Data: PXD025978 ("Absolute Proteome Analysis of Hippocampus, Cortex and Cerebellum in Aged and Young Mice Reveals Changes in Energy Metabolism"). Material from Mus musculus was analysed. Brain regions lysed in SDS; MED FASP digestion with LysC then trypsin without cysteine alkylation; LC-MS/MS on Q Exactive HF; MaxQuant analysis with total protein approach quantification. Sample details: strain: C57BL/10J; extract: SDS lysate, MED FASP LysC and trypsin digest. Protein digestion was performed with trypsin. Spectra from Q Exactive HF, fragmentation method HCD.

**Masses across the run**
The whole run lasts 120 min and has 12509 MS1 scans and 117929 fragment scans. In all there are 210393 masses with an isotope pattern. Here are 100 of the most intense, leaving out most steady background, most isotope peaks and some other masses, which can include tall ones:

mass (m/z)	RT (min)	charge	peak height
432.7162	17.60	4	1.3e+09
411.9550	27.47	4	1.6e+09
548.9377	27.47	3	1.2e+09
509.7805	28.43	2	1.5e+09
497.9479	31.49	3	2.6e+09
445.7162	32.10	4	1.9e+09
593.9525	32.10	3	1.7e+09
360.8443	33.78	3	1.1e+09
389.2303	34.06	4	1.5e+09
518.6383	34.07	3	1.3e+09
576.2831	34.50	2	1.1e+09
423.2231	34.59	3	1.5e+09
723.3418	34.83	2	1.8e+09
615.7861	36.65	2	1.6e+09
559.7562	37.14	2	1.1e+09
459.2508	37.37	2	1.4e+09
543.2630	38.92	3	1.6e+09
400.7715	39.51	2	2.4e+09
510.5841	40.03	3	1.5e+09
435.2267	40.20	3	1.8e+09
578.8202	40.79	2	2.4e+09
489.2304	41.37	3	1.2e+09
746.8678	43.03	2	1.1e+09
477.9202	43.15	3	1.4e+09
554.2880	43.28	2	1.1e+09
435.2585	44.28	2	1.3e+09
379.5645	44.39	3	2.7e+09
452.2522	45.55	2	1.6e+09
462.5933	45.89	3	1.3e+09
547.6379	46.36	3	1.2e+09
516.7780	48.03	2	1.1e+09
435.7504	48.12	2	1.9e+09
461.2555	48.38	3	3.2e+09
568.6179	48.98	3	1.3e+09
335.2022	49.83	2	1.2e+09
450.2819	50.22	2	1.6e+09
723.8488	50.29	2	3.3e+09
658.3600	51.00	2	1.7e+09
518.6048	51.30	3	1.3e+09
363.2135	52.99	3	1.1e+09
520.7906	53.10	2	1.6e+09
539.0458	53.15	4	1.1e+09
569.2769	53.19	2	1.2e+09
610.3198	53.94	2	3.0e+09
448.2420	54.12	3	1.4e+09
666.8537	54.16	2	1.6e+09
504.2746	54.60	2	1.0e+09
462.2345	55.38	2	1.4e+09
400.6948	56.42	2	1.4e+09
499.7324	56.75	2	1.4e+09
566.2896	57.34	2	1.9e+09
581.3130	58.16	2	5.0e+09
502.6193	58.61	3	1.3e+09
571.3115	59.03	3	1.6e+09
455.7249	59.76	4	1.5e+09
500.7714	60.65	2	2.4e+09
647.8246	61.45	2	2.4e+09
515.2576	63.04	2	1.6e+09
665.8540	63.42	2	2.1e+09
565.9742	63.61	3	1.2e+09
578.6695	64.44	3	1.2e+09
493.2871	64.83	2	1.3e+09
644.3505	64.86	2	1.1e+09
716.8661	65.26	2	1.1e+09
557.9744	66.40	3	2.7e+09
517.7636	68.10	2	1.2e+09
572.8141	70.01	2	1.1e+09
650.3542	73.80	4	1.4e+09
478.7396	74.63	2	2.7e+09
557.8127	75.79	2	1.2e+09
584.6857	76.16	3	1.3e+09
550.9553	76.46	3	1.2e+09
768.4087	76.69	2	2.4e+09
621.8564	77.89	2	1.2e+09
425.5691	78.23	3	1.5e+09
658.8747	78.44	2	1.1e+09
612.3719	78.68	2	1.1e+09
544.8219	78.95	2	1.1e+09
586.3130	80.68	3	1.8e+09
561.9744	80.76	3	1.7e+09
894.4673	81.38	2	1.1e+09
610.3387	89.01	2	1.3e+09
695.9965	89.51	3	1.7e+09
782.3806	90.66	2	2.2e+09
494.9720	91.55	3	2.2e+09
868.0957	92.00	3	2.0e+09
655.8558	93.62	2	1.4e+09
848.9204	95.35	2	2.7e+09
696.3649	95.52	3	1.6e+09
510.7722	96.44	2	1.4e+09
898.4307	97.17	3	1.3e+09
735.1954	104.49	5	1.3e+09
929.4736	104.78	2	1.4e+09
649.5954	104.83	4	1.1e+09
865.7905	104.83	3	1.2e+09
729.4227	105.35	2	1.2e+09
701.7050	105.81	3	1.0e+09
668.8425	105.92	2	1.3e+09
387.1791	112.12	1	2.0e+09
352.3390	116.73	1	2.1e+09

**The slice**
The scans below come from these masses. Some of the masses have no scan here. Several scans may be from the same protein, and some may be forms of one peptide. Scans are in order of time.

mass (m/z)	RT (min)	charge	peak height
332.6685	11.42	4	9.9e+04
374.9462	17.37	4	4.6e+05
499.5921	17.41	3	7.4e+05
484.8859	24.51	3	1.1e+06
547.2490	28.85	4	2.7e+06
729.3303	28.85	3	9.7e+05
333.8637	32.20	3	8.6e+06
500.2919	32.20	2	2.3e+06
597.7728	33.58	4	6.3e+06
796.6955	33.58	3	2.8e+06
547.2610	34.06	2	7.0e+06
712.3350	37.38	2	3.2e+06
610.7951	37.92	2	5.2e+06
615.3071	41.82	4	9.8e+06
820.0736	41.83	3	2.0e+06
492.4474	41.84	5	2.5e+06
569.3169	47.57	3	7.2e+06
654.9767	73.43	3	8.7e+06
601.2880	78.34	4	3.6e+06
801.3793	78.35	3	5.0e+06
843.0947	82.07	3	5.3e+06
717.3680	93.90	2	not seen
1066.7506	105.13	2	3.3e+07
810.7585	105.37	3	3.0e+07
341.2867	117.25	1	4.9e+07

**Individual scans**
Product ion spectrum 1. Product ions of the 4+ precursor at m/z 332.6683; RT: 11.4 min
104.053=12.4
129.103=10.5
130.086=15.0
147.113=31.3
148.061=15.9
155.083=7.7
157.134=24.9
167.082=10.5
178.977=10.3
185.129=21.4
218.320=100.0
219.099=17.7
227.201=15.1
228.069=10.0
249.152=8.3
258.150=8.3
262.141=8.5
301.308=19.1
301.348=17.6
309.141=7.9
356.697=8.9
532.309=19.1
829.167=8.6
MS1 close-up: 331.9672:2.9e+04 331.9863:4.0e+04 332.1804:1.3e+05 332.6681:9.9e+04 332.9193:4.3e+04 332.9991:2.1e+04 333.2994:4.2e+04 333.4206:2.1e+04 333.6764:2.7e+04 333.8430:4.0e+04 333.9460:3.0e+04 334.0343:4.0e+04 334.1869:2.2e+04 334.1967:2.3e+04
Top candidate: no reliable match

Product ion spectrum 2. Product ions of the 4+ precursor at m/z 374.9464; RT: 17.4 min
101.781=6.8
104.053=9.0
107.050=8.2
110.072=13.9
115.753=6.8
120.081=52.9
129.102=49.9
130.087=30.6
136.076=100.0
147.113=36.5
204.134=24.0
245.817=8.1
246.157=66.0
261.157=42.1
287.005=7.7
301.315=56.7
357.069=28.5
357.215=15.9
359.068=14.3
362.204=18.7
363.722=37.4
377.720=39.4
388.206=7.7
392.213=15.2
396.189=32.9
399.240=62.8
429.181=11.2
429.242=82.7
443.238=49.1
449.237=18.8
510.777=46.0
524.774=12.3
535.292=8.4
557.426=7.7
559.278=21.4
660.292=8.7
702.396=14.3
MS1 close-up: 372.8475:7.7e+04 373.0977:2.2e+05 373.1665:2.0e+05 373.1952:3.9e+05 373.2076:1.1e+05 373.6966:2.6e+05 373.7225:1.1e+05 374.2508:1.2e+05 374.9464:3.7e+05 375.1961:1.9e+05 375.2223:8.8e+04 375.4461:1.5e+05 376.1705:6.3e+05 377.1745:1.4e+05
Top candidate: AVRRPSSMYSTGGK
Probability correct: 99%
From: Tripartite motif-containing protein 3 (Trim3, Q9R1R2)
Labelled peaks:
147.113 y1
204.134 y2
261.157 y3
362.204 y4
449.237 y5
377.720 b7^2
443.238 b8^2
524.774 b9^2
129.102 y1-H2O
130.087 y1-NH3
559.278 b10-H2O^2
104.053 imm M
136.076 imm Y

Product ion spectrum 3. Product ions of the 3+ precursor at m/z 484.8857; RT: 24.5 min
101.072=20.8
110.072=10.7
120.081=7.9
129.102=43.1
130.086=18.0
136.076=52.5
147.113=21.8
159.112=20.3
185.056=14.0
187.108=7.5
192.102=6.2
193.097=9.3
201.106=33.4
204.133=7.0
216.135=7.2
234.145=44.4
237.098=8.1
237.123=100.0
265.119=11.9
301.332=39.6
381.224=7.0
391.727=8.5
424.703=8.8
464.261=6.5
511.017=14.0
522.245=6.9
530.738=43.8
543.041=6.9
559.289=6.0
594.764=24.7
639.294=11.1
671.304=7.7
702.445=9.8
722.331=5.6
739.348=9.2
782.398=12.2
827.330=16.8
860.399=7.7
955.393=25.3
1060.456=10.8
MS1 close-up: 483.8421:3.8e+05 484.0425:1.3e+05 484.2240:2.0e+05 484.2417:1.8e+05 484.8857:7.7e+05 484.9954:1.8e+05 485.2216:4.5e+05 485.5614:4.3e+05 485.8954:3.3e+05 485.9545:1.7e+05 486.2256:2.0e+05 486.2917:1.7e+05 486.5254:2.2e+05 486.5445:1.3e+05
Top candidate: TYGAPCPREEDSK
Probability correct: 90%
From: 182 kDa tankyrase-1-binding protein (Tnks1bp1, P58871)
Labelled peaks:
147.113 y1
234.145 y2
860.399 y7
1060.456 y9
530.738 y9^2
594.764 y11^2
265.119 b2
129.102 y1-H2O
130.086 y1-NH3
216.135 y2-H2O
237.123 a2
136.076 imm Y

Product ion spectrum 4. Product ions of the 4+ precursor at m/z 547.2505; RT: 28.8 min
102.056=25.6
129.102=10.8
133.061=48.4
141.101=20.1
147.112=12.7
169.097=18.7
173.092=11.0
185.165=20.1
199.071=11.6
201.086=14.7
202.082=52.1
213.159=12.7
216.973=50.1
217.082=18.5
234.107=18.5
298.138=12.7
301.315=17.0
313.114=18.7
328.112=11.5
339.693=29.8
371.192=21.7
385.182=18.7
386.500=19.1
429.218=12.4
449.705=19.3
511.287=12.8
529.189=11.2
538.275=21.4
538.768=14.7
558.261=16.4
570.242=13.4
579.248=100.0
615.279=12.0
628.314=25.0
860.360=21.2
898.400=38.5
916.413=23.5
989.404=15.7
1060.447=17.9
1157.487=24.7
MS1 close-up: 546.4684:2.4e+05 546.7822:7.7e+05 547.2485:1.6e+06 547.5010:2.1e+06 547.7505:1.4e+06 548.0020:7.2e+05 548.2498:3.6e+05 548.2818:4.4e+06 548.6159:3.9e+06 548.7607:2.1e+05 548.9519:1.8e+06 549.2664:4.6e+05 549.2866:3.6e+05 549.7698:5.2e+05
Top candidate: GRSQEGTAEIPAECQEEHSK
Probability correct: 90%
From: 182 kDa tankyrase-1-binding protein (Tnks1bp1, P58871)
Labelled peaks:
147.112 y1
860.360 y7
989.404 y8
1060.447 y9
1157.487 y10
579.248 y10^2
386.500 y10^3
429.218 b4
558.261 b5
615.279 b6
916.413 b9
129.102 y1-H2O
570.242 y10-H2O^2
385.182 b8-H2O^2
898.400 b9-H2O
449.705 b9-H2O^2
141.101 internal PA-CO
169.097 internal PA
173.092 internal TA
201.086 internal AE
298.138 internal PAE
102.056 imm E

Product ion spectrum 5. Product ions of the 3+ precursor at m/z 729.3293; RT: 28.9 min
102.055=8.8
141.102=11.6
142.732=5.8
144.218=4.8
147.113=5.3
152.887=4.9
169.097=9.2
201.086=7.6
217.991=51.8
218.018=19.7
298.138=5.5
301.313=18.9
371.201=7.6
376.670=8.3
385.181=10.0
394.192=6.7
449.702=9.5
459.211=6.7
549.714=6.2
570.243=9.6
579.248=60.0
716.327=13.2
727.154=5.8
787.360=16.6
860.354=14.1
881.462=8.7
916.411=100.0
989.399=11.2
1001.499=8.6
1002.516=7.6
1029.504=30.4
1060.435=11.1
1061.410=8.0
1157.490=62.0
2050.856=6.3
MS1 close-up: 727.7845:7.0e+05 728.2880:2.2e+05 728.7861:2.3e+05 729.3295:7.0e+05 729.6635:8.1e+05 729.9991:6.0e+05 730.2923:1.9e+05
Same neutral mass as scan 4, at another charge and at about the same time. Recurring here: scan 4's b9, y1, y7, y8, y9, y10 and y10^2.
Top candidate: GRSQEGTAEIPAECQEEHSK
Probability correct: 90%
From: 182 kDa tankyrase-1-binding protein (Tnks1bp1, P58871)
Labelled peaks:
147.113 y1
371.201 y3
860.354 y7
989.399 y8
1060.435 y9
1157.490 y10
579.248 y10^2
716.327 b7
787.360 b8
394.192 b8^2
916.411 b9
1029.504 b10
570.243 y10-H2O^2
385.181 b8-H2O^2
449.702 b9-H2O^2
1001.499 a10
141.102 internal PA-CO
169.097 internal PA
201.086 internal AE
298.138 internal PAE
102.055 imm E

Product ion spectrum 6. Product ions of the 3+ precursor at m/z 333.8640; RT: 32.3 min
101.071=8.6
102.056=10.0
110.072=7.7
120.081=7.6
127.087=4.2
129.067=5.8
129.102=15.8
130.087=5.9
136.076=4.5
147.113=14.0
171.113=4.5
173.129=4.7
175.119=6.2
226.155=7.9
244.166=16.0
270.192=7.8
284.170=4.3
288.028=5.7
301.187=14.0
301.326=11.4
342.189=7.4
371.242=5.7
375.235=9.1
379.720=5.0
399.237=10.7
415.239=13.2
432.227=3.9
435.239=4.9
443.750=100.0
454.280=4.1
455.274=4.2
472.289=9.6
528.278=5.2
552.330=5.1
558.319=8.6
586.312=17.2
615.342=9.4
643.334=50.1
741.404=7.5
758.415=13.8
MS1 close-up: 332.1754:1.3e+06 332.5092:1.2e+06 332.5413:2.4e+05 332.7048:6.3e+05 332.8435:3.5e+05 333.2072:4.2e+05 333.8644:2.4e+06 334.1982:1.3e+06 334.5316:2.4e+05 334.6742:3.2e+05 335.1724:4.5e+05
Top candidate: IGAGRLMGPK
Probability correct: 99%
From: Tripartite motif-containing protein 3 (Trim3, Q9R1R2)
Labelled peaks:
147.113 y1
244.166 y2
301.187 y3
432.227 y4
379.720 y7^2
415.239 y8^2
443.750 y9^2
171.113 b2
455.274 b5
129.102 y1-H2O
130.087 y1-NH3
226.155 y2-H2O
741.404 y7-NH3
435.239 y9-NH3^2
101.071 internal GA-CO
129.067 internal GA
270.192 internal RL
342.189 internal GAGR

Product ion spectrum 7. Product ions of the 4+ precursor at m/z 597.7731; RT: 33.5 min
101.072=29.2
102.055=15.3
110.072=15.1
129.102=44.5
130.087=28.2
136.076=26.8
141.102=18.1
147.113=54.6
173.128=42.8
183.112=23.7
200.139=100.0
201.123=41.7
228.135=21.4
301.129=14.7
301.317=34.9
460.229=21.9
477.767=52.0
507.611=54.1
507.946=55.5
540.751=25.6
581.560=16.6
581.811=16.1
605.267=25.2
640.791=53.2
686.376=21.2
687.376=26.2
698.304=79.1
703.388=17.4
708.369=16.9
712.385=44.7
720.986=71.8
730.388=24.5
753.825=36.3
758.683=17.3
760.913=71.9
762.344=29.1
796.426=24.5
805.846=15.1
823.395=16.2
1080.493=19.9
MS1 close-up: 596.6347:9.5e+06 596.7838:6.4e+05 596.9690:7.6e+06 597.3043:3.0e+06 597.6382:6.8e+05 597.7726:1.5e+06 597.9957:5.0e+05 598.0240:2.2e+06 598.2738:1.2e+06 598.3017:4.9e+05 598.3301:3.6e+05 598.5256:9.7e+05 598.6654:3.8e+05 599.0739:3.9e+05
Top candidate: NLSRGYSSQDAEEQDREFEK
Probability correct: 99%
From: 182 kDa tankyrase-1-binding protein (Tnks1bp1, P58871)
Labelled peaks:
147.113 y1
708.369 y5
823.395 y6
1080.493 y8
540.751 y8^2
605.267 y9^2
640.791 y10^2
698.304 y11^2
762.344 y12^2
805.846 y13^2
720.986 y18^3
758.683 y19^3
228.135 b2
129.102 y1-H2O
130.087 y1-NH3
753.825 y12-NH3^2
200.139 a2
173.128 internal LS-CO
183.112 internal LS-H2O
201.123 internal LS
101.072 imm Q
102.055 imm E
136.076 imm Y

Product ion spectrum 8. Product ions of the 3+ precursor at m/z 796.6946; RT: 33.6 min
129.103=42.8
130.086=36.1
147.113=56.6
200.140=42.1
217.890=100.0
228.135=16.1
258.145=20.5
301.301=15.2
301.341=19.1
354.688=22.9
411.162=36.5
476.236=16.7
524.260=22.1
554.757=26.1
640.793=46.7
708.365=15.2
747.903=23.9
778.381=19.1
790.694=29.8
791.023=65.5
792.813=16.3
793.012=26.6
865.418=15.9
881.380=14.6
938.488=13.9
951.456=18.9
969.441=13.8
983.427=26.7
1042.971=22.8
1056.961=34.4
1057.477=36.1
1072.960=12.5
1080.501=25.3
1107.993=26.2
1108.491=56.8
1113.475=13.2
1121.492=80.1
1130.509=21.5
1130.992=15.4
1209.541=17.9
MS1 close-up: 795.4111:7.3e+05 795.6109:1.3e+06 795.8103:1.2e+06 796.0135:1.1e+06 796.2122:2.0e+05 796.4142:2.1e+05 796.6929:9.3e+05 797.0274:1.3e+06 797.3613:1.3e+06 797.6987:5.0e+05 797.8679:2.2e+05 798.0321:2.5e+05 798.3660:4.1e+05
The same neutral mass as scan 7, at another charge and at about the same time. Shared peaks include scan 7's b2, y1, y5, y8 and y10^2.
Top candidate: NLSRGYSSQDAEEQDREFEK
Probability correct: 99%
From: 182 kDa tankyrase-1-binding protein (Tnks1bp1, P58871)
Labelled peaks:
147.113 y1
708.365 y5
354.688 y5^2
951.456 y7
476.236 y7^2
1080.501 y8
1209.541 y9
640.793 y10^2
228.135 b2
778.381 b7
865.418 b8
1108.491 b10
554.757 b10^2
983.427 b17^2
1056.961 b18^2
1121.492 b19^2
129.103 y1-H2O
130.086 y1-NH3
258.145 y2-H2O
200.140 a2
790.694 precursor-H2O^3
791.023 precursor-NH3^3

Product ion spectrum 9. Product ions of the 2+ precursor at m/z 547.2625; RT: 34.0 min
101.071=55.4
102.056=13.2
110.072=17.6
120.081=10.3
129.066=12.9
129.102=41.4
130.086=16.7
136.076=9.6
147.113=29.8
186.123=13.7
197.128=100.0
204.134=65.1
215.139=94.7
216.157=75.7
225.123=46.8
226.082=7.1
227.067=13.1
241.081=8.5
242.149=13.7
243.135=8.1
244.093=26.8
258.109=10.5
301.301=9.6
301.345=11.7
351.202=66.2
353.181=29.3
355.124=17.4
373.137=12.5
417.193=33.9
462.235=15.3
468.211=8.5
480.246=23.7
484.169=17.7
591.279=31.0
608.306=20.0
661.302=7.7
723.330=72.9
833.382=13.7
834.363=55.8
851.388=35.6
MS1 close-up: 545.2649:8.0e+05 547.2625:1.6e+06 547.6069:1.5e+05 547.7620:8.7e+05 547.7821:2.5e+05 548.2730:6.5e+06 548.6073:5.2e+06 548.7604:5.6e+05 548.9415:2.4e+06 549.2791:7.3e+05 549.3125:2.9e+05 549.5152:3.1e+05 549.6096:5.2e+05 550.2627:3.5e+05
Top candidate: ELQDQEFGK
Probability correct: 99%
From: 182 kDa tankyrase-1-binding protein (Tnks1bp1, P58871)
Labelled peaks:
147.113 y1
204.134 y2
351.202 y3
480.246 y4
608.306 y5
723.330 y6
851.388 y7
243.135 b2
129.102 y1-H2O
130.086 y1-NH3
186.123 y2-H2O
462.235 y4-H2O
591.279 y5-NH3
833.382 y7-H2O
834.363 y7-NH3
417.193 y7-H2O^2
225.123 b2-H2O
353.181 b3-H2O
468.211 b4-H2O
102.056 a1
215.139 a2
242.149 internal LQ
244.093 internal QD
258.109 internal QE
355.124 internal DQE-H2O
373.137 internal DQE
101.071 imm Q
120.081 imm F

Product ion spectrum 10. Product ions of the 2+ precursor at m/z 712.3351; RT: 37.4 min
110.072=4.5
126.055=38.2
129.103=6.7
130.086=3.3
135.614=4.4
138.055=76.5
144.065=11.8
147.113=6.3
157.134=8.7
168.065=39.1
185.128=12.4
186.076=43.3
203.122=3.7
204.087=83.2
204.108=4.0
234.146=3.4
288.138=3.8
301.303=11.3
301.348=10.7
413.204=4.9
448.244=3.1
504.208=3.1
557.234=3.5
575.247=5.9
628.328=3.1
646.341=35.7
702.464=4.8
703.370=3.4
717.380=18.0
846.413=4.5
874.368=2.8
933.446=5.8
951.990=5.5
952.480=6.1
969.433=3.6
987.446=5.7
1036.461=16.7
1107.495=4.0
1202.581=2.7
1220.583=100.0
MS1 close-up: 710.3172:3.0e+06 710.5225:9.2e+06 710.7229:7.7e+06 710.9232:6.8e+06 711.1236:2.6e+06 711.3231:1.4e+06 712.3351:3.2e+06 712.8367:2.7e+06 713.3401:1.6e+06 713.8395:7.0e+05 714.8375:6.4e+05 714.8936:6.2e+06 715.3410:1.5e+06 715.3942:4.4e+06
Top candidate: LACSEAPTDVSK, carrying O-linked sugar of composition HexNAc1 (+203.079 Da) at an undetermined site
Probability correct: 90%
From: 182 kDa tankyrase-1-binding protein (Tnks1bp1, P58871)
Labelled peaks:
147.113 y1
234.146 y2
448.244 y4
646.341 y6
717.380 y7
846.413 y8
933.446 y9
1036.461 y10
1107.495 y11
185.128 b2
288.138 b3
504.208 b5
575.247 b6
987.446 b10
129.103 y1-H2O
130.086 y1-NH3
628.328 y6-H2O
557.234 b6-H2O
969.433 b10-H2O
157.134 a2
138.055 HexNAc fragment
144.065 HexNAc fragment
168.065 HexNAc-2H2O
186.076 HexNAc-H2O
204.087 HexNAc
1220.583 Y0
413.204 internal PTDV

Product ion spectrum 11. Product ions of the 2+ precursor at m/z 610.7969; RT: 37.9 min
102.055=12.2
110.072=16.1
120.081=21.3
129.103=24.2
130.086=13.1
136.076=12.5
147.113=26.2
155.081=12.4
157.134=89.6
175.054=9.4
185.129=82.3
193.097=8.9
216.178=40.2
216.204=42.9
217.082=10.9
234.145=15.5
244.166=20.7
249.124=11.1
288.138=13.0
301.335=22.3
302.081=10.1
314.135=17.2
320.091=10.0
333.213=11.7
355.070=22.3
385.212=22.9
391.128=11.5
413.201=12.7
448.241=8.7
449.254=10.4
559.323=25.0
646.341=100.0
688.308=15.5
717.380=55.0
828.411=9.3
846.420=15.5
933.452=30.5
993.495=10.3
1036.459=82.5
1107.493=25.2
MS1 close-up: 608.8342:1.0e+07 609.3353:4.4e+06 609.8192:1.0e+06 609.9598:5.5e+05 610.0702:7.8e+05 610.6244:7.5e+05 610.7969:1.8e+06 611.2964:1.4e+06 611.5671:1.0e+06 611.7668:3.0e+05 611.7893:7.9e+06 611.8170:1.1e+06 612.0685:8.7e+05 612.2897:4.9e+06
Top candidate: LACSEAPTDVSK
Probability correct: 99%
From: 182 kDa tankyrase-1-binding protein (Tnks1bp1, P58871)
Labelled peaks:
147.113 y1
234.145 y2
333.213 y3
448.241 y4
646.341 y6
717.380 y7
846.420 y8
933.452 y9
1036.459 y10
1107.493 y11
185.129 b2
288.138 b3
129.103 y1-H2O
130.086 y1-NH3
828.411 y8-H2O
157.134 a2
175.054 internal AC
217.082 internal SE
302.081 internal CSE-H2O
314.135 internal PTD
320.091 internal CSE
391.128 internal ACSE
413.201 internal PTDV
102.055 imm E

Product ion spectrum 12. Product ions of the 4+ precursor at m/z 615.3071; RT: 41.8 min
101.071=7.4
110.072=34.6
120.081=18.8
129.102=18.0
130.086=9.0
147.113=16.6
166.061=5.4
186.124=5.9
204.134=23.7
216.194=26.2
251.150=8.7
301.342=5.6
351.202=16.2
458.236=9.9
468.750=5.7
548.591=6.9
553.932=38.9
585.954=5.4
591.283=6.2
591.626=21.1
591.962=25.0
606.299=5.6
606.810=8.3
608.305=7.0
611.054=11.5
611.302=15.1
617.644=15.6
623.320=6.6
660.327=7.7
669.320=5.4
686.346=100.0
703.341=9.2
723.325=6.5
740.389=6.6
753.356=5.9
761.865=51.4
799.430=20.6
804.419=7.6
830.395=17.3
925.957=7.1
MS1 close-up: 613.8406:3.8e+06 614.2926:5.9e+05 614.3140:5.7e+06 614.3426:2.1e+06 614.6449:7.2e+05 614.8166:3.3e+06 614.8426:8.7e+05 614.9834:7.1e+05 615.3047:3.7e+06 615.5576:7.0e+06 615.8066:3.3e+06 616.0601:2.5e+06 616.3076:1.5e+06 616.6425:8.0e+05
Top candidate: RDSVLDIHGSRATAQQDQEFGK
Probability correct: 99%
From: 182 kDa tankyrase-1-binding protein (Tnks1bp1, P58871) (or a close relative)
Labelled peaks:
147.113 y1
204.134 y2
351.202 y3
608.305 y5
723.325 y6
761.865 y14^2
830.395 y15^2
553.932 y15^3
591.626 y16^3
458.236 b4
686.346 b6
799.430 b7
468.750 b8^2
740.389 b14^2
804.419 b15^2
925.957 b17^2
617.644 b17^3
660.327 b18^3
703.341 b19^3
129.102 y1-H2O
130.086 y1-NH3
186.124 y2-H2O
753.356 y14-NH3^2
669.320 b6-NH3
611.054 precursor-NH3^4
251.150 internal IH
101.071 imm Q
110.072 imm H
120.081 imm F
591.962 y16^3 13C
611.302 precursor-NH3^4 13C

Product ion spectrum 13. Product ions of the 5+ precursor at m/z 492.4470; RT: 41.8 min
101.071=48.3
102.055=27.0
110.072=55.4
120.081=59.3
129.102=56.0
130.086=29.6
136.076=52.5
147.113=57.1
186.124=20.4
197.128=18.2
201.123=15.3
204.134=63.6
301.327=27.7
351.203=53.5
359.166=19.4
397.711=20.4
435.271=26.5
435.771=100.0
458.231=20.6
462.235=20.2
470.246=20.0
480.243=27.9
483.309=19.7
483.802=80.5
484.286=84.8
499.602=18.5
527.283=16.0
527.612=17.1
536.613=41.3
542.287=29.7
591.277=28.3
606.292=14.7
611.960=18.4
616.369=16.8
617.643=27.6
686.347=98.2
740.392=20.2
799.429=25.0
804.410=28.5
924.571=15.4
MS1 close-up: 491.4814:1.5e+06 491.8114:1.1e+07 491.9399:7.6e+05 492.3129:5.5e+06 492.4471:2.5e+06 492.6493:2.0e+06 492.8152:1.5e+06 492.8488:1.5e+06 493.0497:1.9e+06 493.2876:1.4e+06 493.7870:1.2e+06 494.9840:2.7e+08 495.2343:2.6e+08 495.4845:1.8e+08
The same neutral mass as scan 12, in a different charge state and at about the same time. Recurring here: scan 12's b6, b7, b14^2, b15^2, b17^3, y1, y2 and y3.
Top candidate: RDSVLDIHGSRATAQQDQEFGK
Probability correct: 99%
From: 182 kDa tankyrase-1-binding protein (Tnks1bp1, P58871) (or a close relative)
Labelled peaks:
147.113 y1
204.134 y2
351.203 y3
480.243 y4
359.166 b3
458.231 b4
686.347 b6
799.429 b7
470.246 b13^3
740.392 b14^2
804.410 b15^2
536.613 b15^3
617.643 b17^3
129.102 y1-H2O
130.086 y1-NH3
186.124 y2-H2O
462.235 y4-H2O
591.277 y5-NH3
101.071 imm Q
102.055 imm E
110.072 imm H
120.081 imm F

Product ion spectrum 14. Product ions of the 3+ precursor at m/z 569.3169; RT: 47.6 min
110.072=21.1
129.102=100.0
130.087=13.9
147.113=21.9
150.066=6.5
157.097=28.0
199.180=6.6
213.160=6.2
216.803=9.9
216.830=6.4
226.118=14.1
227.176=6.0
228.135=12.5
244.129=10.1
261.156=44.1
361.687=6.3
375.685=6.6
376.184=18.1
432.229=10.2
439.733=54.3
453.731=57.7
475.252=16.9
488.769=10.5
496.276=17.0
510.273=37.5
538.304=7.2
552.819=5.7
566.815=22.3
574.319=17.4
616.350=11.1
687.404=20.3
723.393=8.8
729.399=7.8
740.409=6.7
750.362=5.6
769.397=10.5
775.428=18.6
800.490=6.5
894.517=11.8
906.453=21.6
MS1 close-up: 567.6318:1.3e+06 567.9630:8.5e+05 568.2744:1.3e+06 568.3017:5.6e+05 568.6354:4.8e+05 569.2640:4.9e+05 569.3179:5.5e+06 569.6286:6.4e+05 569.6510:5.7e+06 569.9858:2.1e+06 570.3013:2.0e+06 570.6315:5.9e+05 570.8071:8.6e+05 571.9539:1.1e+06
Top candidate: GVAVDRNGHIIVVDNK
Probability correct: 99%
From: Tripartite motif-containing protein 3 (Trim3, Q9R1R2)
Labelled peaks:
147.113 y1
261.156 y2
376.184 y3
475.252 y4
574.319 y5
687.404 y6
800.490 y7
775.428 y14^2
157.097 b2
228.135 b3
769.397 b8
906.453 b9
453.731 b9^2
510.273 b10^2
566.815 b11^2
616.350 b12^2
723.393 b14^2
130.087 y1-NH3
244.129 y2-NH3
129.102 a2
199.180 internal II-CO
213.160 internal IV
227.176 internal II
110.072 imm H

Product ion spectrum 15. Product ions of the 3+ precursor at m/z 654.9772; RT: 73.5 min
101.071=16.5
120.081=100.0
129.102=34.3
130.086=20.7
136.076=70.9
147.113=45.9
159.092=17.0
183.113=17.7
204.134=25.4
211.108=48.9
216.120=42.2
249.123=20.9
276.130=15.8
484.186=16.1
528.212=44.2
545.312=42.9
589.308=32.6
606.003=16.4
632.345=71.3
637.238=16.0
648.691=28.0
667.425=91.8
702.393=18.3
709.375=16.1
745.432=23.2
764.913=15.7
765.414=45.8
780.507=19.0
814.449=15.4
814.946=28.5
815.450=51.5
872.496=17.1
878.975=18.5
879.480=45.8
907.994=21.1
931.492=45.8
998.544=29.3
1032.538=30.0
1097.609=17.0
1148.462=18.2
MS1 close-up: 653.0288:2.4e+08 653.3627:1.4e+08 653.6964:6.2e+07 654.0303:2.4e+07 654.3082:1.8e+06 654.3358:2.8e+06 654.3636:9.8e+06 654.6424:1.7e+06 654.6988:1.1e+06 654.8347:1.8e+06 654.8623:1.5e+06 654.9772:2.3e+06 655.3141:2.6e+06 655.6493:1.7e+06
Top candidate: DRQSPSTCSEGLLGWAQK
Probability correct: 90%
From: 182 kDa tankyrase-1-binding protein (Tnks1bp1, P58871)
Labelled peaks:
147.113 y1
589.308 y5
702.393 y6
872.496 y8
1148.462 b11
129.102 y1-H2O
130.086 y1-NH3
101.071 imm Q
159.092 imm W

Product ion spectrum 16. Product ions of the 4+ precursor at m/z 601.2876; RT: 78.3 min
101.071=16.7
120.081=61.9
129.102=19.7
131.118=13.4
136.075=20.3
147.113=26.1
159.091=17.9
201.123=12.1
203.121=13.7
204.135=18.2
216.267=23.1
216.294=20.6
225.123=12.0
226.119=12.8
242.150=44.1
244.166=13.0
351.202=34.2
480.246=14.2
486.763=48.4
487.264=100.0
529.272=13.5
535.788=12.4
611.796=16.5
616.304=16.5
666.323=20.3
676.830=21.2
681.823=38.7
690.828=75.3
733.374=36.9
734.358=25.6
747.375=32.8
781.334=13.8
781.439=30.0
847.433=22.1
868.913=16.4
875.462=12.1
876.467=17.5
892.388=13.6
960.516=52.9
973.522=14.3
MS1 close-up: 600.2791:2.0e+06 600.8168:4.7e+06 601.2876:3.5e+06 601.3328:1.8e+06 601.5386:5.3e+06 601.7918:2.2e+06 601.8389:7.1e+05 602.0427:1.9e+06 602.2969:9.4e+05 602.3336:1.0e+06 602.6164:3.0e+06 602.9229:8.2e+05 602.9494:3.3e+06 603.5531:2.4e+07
Top candidate: RDSLGSFSTRDASLQDWEFGK
Probability correct: 99%
From: 182 kDa tankyrase-1-binding protein (Tnks1bp1, P58871)
Labelled peaks:
147.113 y1
204.135 y2
351.202 y3
480.246 y4
666.323 y5
529.272 b5
616.304 b6
611.796 b11^2
690.828 b13^2
747.375 b14^2
868.913 b16^2
129.102 y1-H2O
892.388 y7-NH3
681.823 b13-H2O^2
101.071 imm Q
120.081 imm F
159.091 imm W

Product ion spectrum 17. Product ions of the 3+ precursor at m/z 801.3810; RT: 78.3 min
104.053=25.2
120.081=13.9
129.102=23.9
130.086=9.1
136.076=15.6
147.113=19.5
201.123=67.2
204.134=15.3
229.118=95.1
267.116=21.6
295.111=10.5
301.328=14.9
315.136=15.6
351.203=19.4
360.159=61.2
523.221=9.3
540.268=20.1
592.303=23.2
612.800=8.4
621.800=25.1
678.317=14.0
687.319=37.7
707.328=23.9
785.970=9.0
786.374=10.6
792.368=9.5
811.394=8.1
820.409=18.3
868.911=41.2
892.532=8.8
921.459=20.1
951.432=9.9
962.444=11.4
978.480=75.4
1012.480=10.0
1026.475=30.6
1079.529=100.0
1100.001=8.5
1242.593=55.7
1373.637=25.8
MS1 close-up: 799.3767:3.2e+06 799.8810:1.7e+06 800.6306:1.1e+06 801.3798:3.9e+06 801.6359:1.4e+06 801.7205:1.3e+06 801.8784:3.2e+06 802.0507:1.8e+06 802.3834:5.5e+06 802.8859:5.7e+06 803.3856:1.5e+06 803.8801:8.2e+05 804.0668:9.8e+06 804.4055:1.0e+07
Same neutral mass as scan 16, at another charge and at about the same time. Recurring here: scan 16's b16^2, y1, y2 and y3.
Top candidate: RDSLGSFSTRDASLQDWEFGK
Probability correct: 90%
From: 182 kDa tankyrase-1-binding protein (Tnks1bp1, P58871)
Labelled peaks:
147.113 y1
204.134 y2
351.203 y3
811.394 b15^2
868.911 b16^2
1026.475 b18^2
1100.001 b19^2
129.102 y1-H2O
130.086 y1-NH3
120.081 imm F

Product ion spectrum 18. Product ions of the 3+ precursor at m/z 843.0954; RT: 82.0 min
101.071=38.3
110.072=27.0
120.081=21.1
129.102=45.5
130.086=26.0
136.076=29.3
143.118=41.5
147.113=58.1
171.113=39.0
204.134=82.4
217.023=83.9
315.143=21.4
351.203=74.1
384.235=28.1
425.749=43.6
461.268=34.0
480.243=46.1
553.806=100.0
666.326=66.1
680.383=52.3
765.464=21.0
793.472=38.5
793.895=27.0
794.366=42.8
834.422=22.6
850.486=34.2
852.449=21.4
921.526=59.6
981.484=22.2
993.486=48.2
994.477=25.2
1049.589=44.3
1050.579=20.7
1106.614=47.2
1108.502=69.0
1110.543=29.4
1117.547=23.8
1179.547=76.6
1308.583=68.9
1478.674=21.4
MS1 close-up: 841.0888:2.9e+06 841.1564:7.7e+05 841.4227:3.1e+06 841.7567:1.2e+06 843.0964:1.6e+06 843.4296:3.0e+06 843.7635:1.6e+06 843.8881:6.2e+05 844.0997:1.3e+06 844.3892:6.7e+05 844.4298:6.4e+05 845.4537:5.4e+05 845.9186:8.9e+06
Top candidate: AVGRPAQLGAQGLEADAQQWEFGK
Probability correct: 99%
From: 182 kDa tankyrase-1-binding protein (Tnks1bp1, P58871)
Labelled peaks:
147.113 y1
204.134 y2
351.203 y3
480.243 y4
666.326 y5
993.486 y8
1108.502 y9
1179.547 y10
1308.583 y11
1478.674 y13
171.113 b2
384.235 b4
680.383 b7
793.472 b8
850.486 b9
425.749 b9^2
921.526 b10
461.268 b10^2
1049.589 b11
1106.614 b12
553.806 b12^2
129.102 y1-H2O
130.086 y1-NH3
143.118 a2
315.143 internal QW
101.071 imm Q
120.081 imm F

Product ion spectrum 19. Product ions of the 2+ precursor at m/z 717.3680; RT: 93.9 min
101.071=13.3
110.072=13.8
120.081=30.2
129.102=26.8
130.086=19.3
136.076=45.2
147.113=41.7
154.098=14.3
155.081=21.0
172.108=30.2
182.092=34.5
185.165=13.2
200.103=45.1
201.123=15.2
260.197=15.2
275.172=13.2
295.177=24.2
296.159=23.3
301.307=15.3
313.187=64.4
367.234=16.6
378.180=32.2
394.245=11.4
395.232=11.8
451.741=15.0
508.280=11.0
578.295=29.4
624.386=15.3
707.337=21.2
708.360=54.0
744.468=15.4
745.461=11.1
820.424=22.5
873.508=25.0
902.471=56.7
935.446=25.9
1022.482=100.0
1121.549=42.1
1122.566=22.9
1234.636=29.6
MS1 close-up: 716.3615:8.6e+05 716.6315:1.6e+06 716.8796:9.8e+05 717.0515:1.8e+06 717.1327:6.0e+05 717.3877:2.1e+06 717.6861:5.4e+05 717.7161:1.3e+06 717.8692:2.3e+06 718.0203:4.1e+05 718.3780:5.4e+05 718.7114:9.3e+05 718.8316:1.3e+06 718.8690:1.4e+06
Top candidate: QALVSDLESICGAK
Probability correct: 99%
From: Tripartite motif-containing protein 3 (Trim3, Q9R1R2)
Labelled peaks:
147.113 y1
275.172 y3
378.180 y4
578.295 y6
707.337 y7
820.424 y8
935.446 y9
1022.482 y10
1121.549 y11
1234.636 y12
200.103 b2
313.187 b3
129.102 y1-H2O
130.086 y1-NH3
201.123 y2-NH3
182.092 b2-H2O
295.177 b3-H2O
296.159 b3-NH3
394.245 b4-H2O
395.232 b4-NH3
101.071 a1
172.108 a2
708.360 precursor-H2O^2

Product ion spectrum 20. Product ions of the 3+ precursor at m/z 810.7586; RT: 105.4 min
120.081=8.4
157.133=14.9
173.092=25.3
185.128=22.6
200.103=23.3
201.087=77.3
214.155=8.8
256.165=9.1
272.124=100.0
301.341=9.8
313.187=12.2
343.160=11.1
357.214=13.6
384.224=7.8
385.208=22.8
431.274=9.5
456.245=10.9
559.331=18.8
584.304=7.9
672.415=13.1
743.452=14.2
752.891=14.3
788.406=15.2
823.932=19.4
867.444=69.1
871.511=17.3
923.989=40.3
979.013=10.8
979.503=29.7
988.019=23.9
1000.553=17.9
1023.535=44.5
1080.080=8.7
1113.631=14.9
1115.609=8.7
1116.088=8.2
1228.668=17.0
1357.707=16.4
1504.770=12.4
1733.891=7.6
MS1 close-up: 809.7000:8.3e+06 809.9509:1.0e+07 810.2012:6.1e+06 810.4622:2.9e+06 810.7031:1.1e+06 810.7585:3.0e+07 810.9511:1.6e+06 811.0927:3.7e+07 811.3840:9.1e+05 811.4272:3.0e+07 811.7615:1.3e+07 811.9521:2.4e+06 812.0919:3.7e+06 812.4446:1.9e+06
Top candidate: AEALAQISAAFEDLEQALQQRK
Probability correct: 99%
From: Tripartite motif-containing protein 3 (Trim3, Q9R1R2)
Labelled peaks:
431.274 y3
559.331 y4
672.415 y5
743.452 y6
871.511 y7
1000.553 y8
1113.631 y9
1228.668 y10
1357.707 y11
1504.770 y12
752.891 y12^2
788.406 y13^2
823.932 y14^2
1733.891 y15
867.444 y15^2
923.989 y16^2
988.019 y17^2
1023.535 y18^2
1080.080 y19^2
201.087 b2
272.124 b3
385.208 b4
456.245 b5
584.304 b6
979.013 y17-H2O^2
979.503 y17-NH3^2
173.092 a2
357.214 a4
157.133 internal AL-CO
185.128 internal AL
200.103 internal AQ
256.165 internal ALA
313.187 internal LAQ
384.224 internal ALAQ
120.081 imm F

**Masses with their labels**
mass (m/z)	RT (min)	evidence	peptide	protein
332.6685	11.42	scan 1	unknown	-
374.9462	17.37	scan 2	AVRRPSSMYSTGGK	Trim3
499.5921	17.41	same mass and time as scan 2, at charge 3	AVRRPSSMYSTGGK	Trim3
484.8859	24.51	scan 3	TYGAPCPREEDSK	Tnks1bp1
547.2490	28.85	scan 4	GRSQEGTAEIPAECQEEHSK	Tnks1bp1
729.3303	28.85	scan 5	GRSQEGTAEIPAECQEEHSK	Tnks1bp1
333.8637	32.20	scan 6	IGAGRLMGPK	Trim3
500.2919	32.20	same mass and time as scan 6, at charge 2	IGAGRLMGPK	Trim3
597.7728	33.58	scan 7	NLSRGYSSQDAEEQDREFEK	Tnks1bp1
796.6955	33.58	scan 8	NLSRGYSSQDAEEQDREFEK	Tnks1bp1
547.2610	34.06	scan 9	ELQDQEFGK	Tnks1bp1
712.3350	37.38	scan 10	LACSEAPTDVSK with O-linked sugar of composition HexNAc1 (+203.079 Da); the site is not settled	Tnks1bp1
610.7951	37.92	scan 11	LACSEAPTDVSK	Tnks1bp1
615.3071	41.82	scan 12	RDSVLDIHGSRATAQQDQEFGK	Tnks1bp1 (or a close relative)
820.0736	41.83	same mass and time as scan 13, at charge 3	RDSVLDIHGSRATAQQDQEFGK	Tnks1bp1 (or a close relative)
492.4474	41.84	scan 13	RDSVLDIHGSRATAQQDQEFGK	Tnks1bp1 (or a close relative)
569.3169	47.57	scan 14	GVAVDRNGHIIVVDNK	Trim3
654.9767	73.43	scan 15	DRQSPSTCSEGLLGWAQK	Tnks1bp1
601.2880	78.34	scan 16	RDSLGSFSTRDASLQDWEFGK	Tnks1bp1
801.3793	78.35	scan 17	RDSLGSFSTRDASLQDWEFGK	Tnks1bp1
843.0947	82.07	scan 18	AVGRPAQLGAQGLEADAQQWEFGK	Tnks1bp1
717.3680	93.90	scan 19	QALVSDLESICGAK	Trim3
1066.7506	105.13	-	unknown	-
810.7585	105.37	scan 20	AEALAQISAAFEDLEQALQQRK	Trim3
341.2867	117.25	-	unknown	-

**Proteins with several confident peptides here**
- Scans 2, 6, 14, 19 and 20: 5 peptides of Tripartite motif-containing protein 3 (Trim3, Q9R1R2). These scans cover residues 195-230, 449-462 and 570-595 of its 744 residues.
- Scans 3, 4, 5, 7, 8, 9, 10, 11, 12, 13, 15, 16, 17 and 18: 9 peptides of 182 kDa tankyrase-1-binding protein (Tnks1bp1, P58871). These scans cover residues 201-213, 218-237, 257-268, 710-727, 819-842, 855-884 and 905-946 of its 1720 residues. 1 of the peptides could also come from a close relative.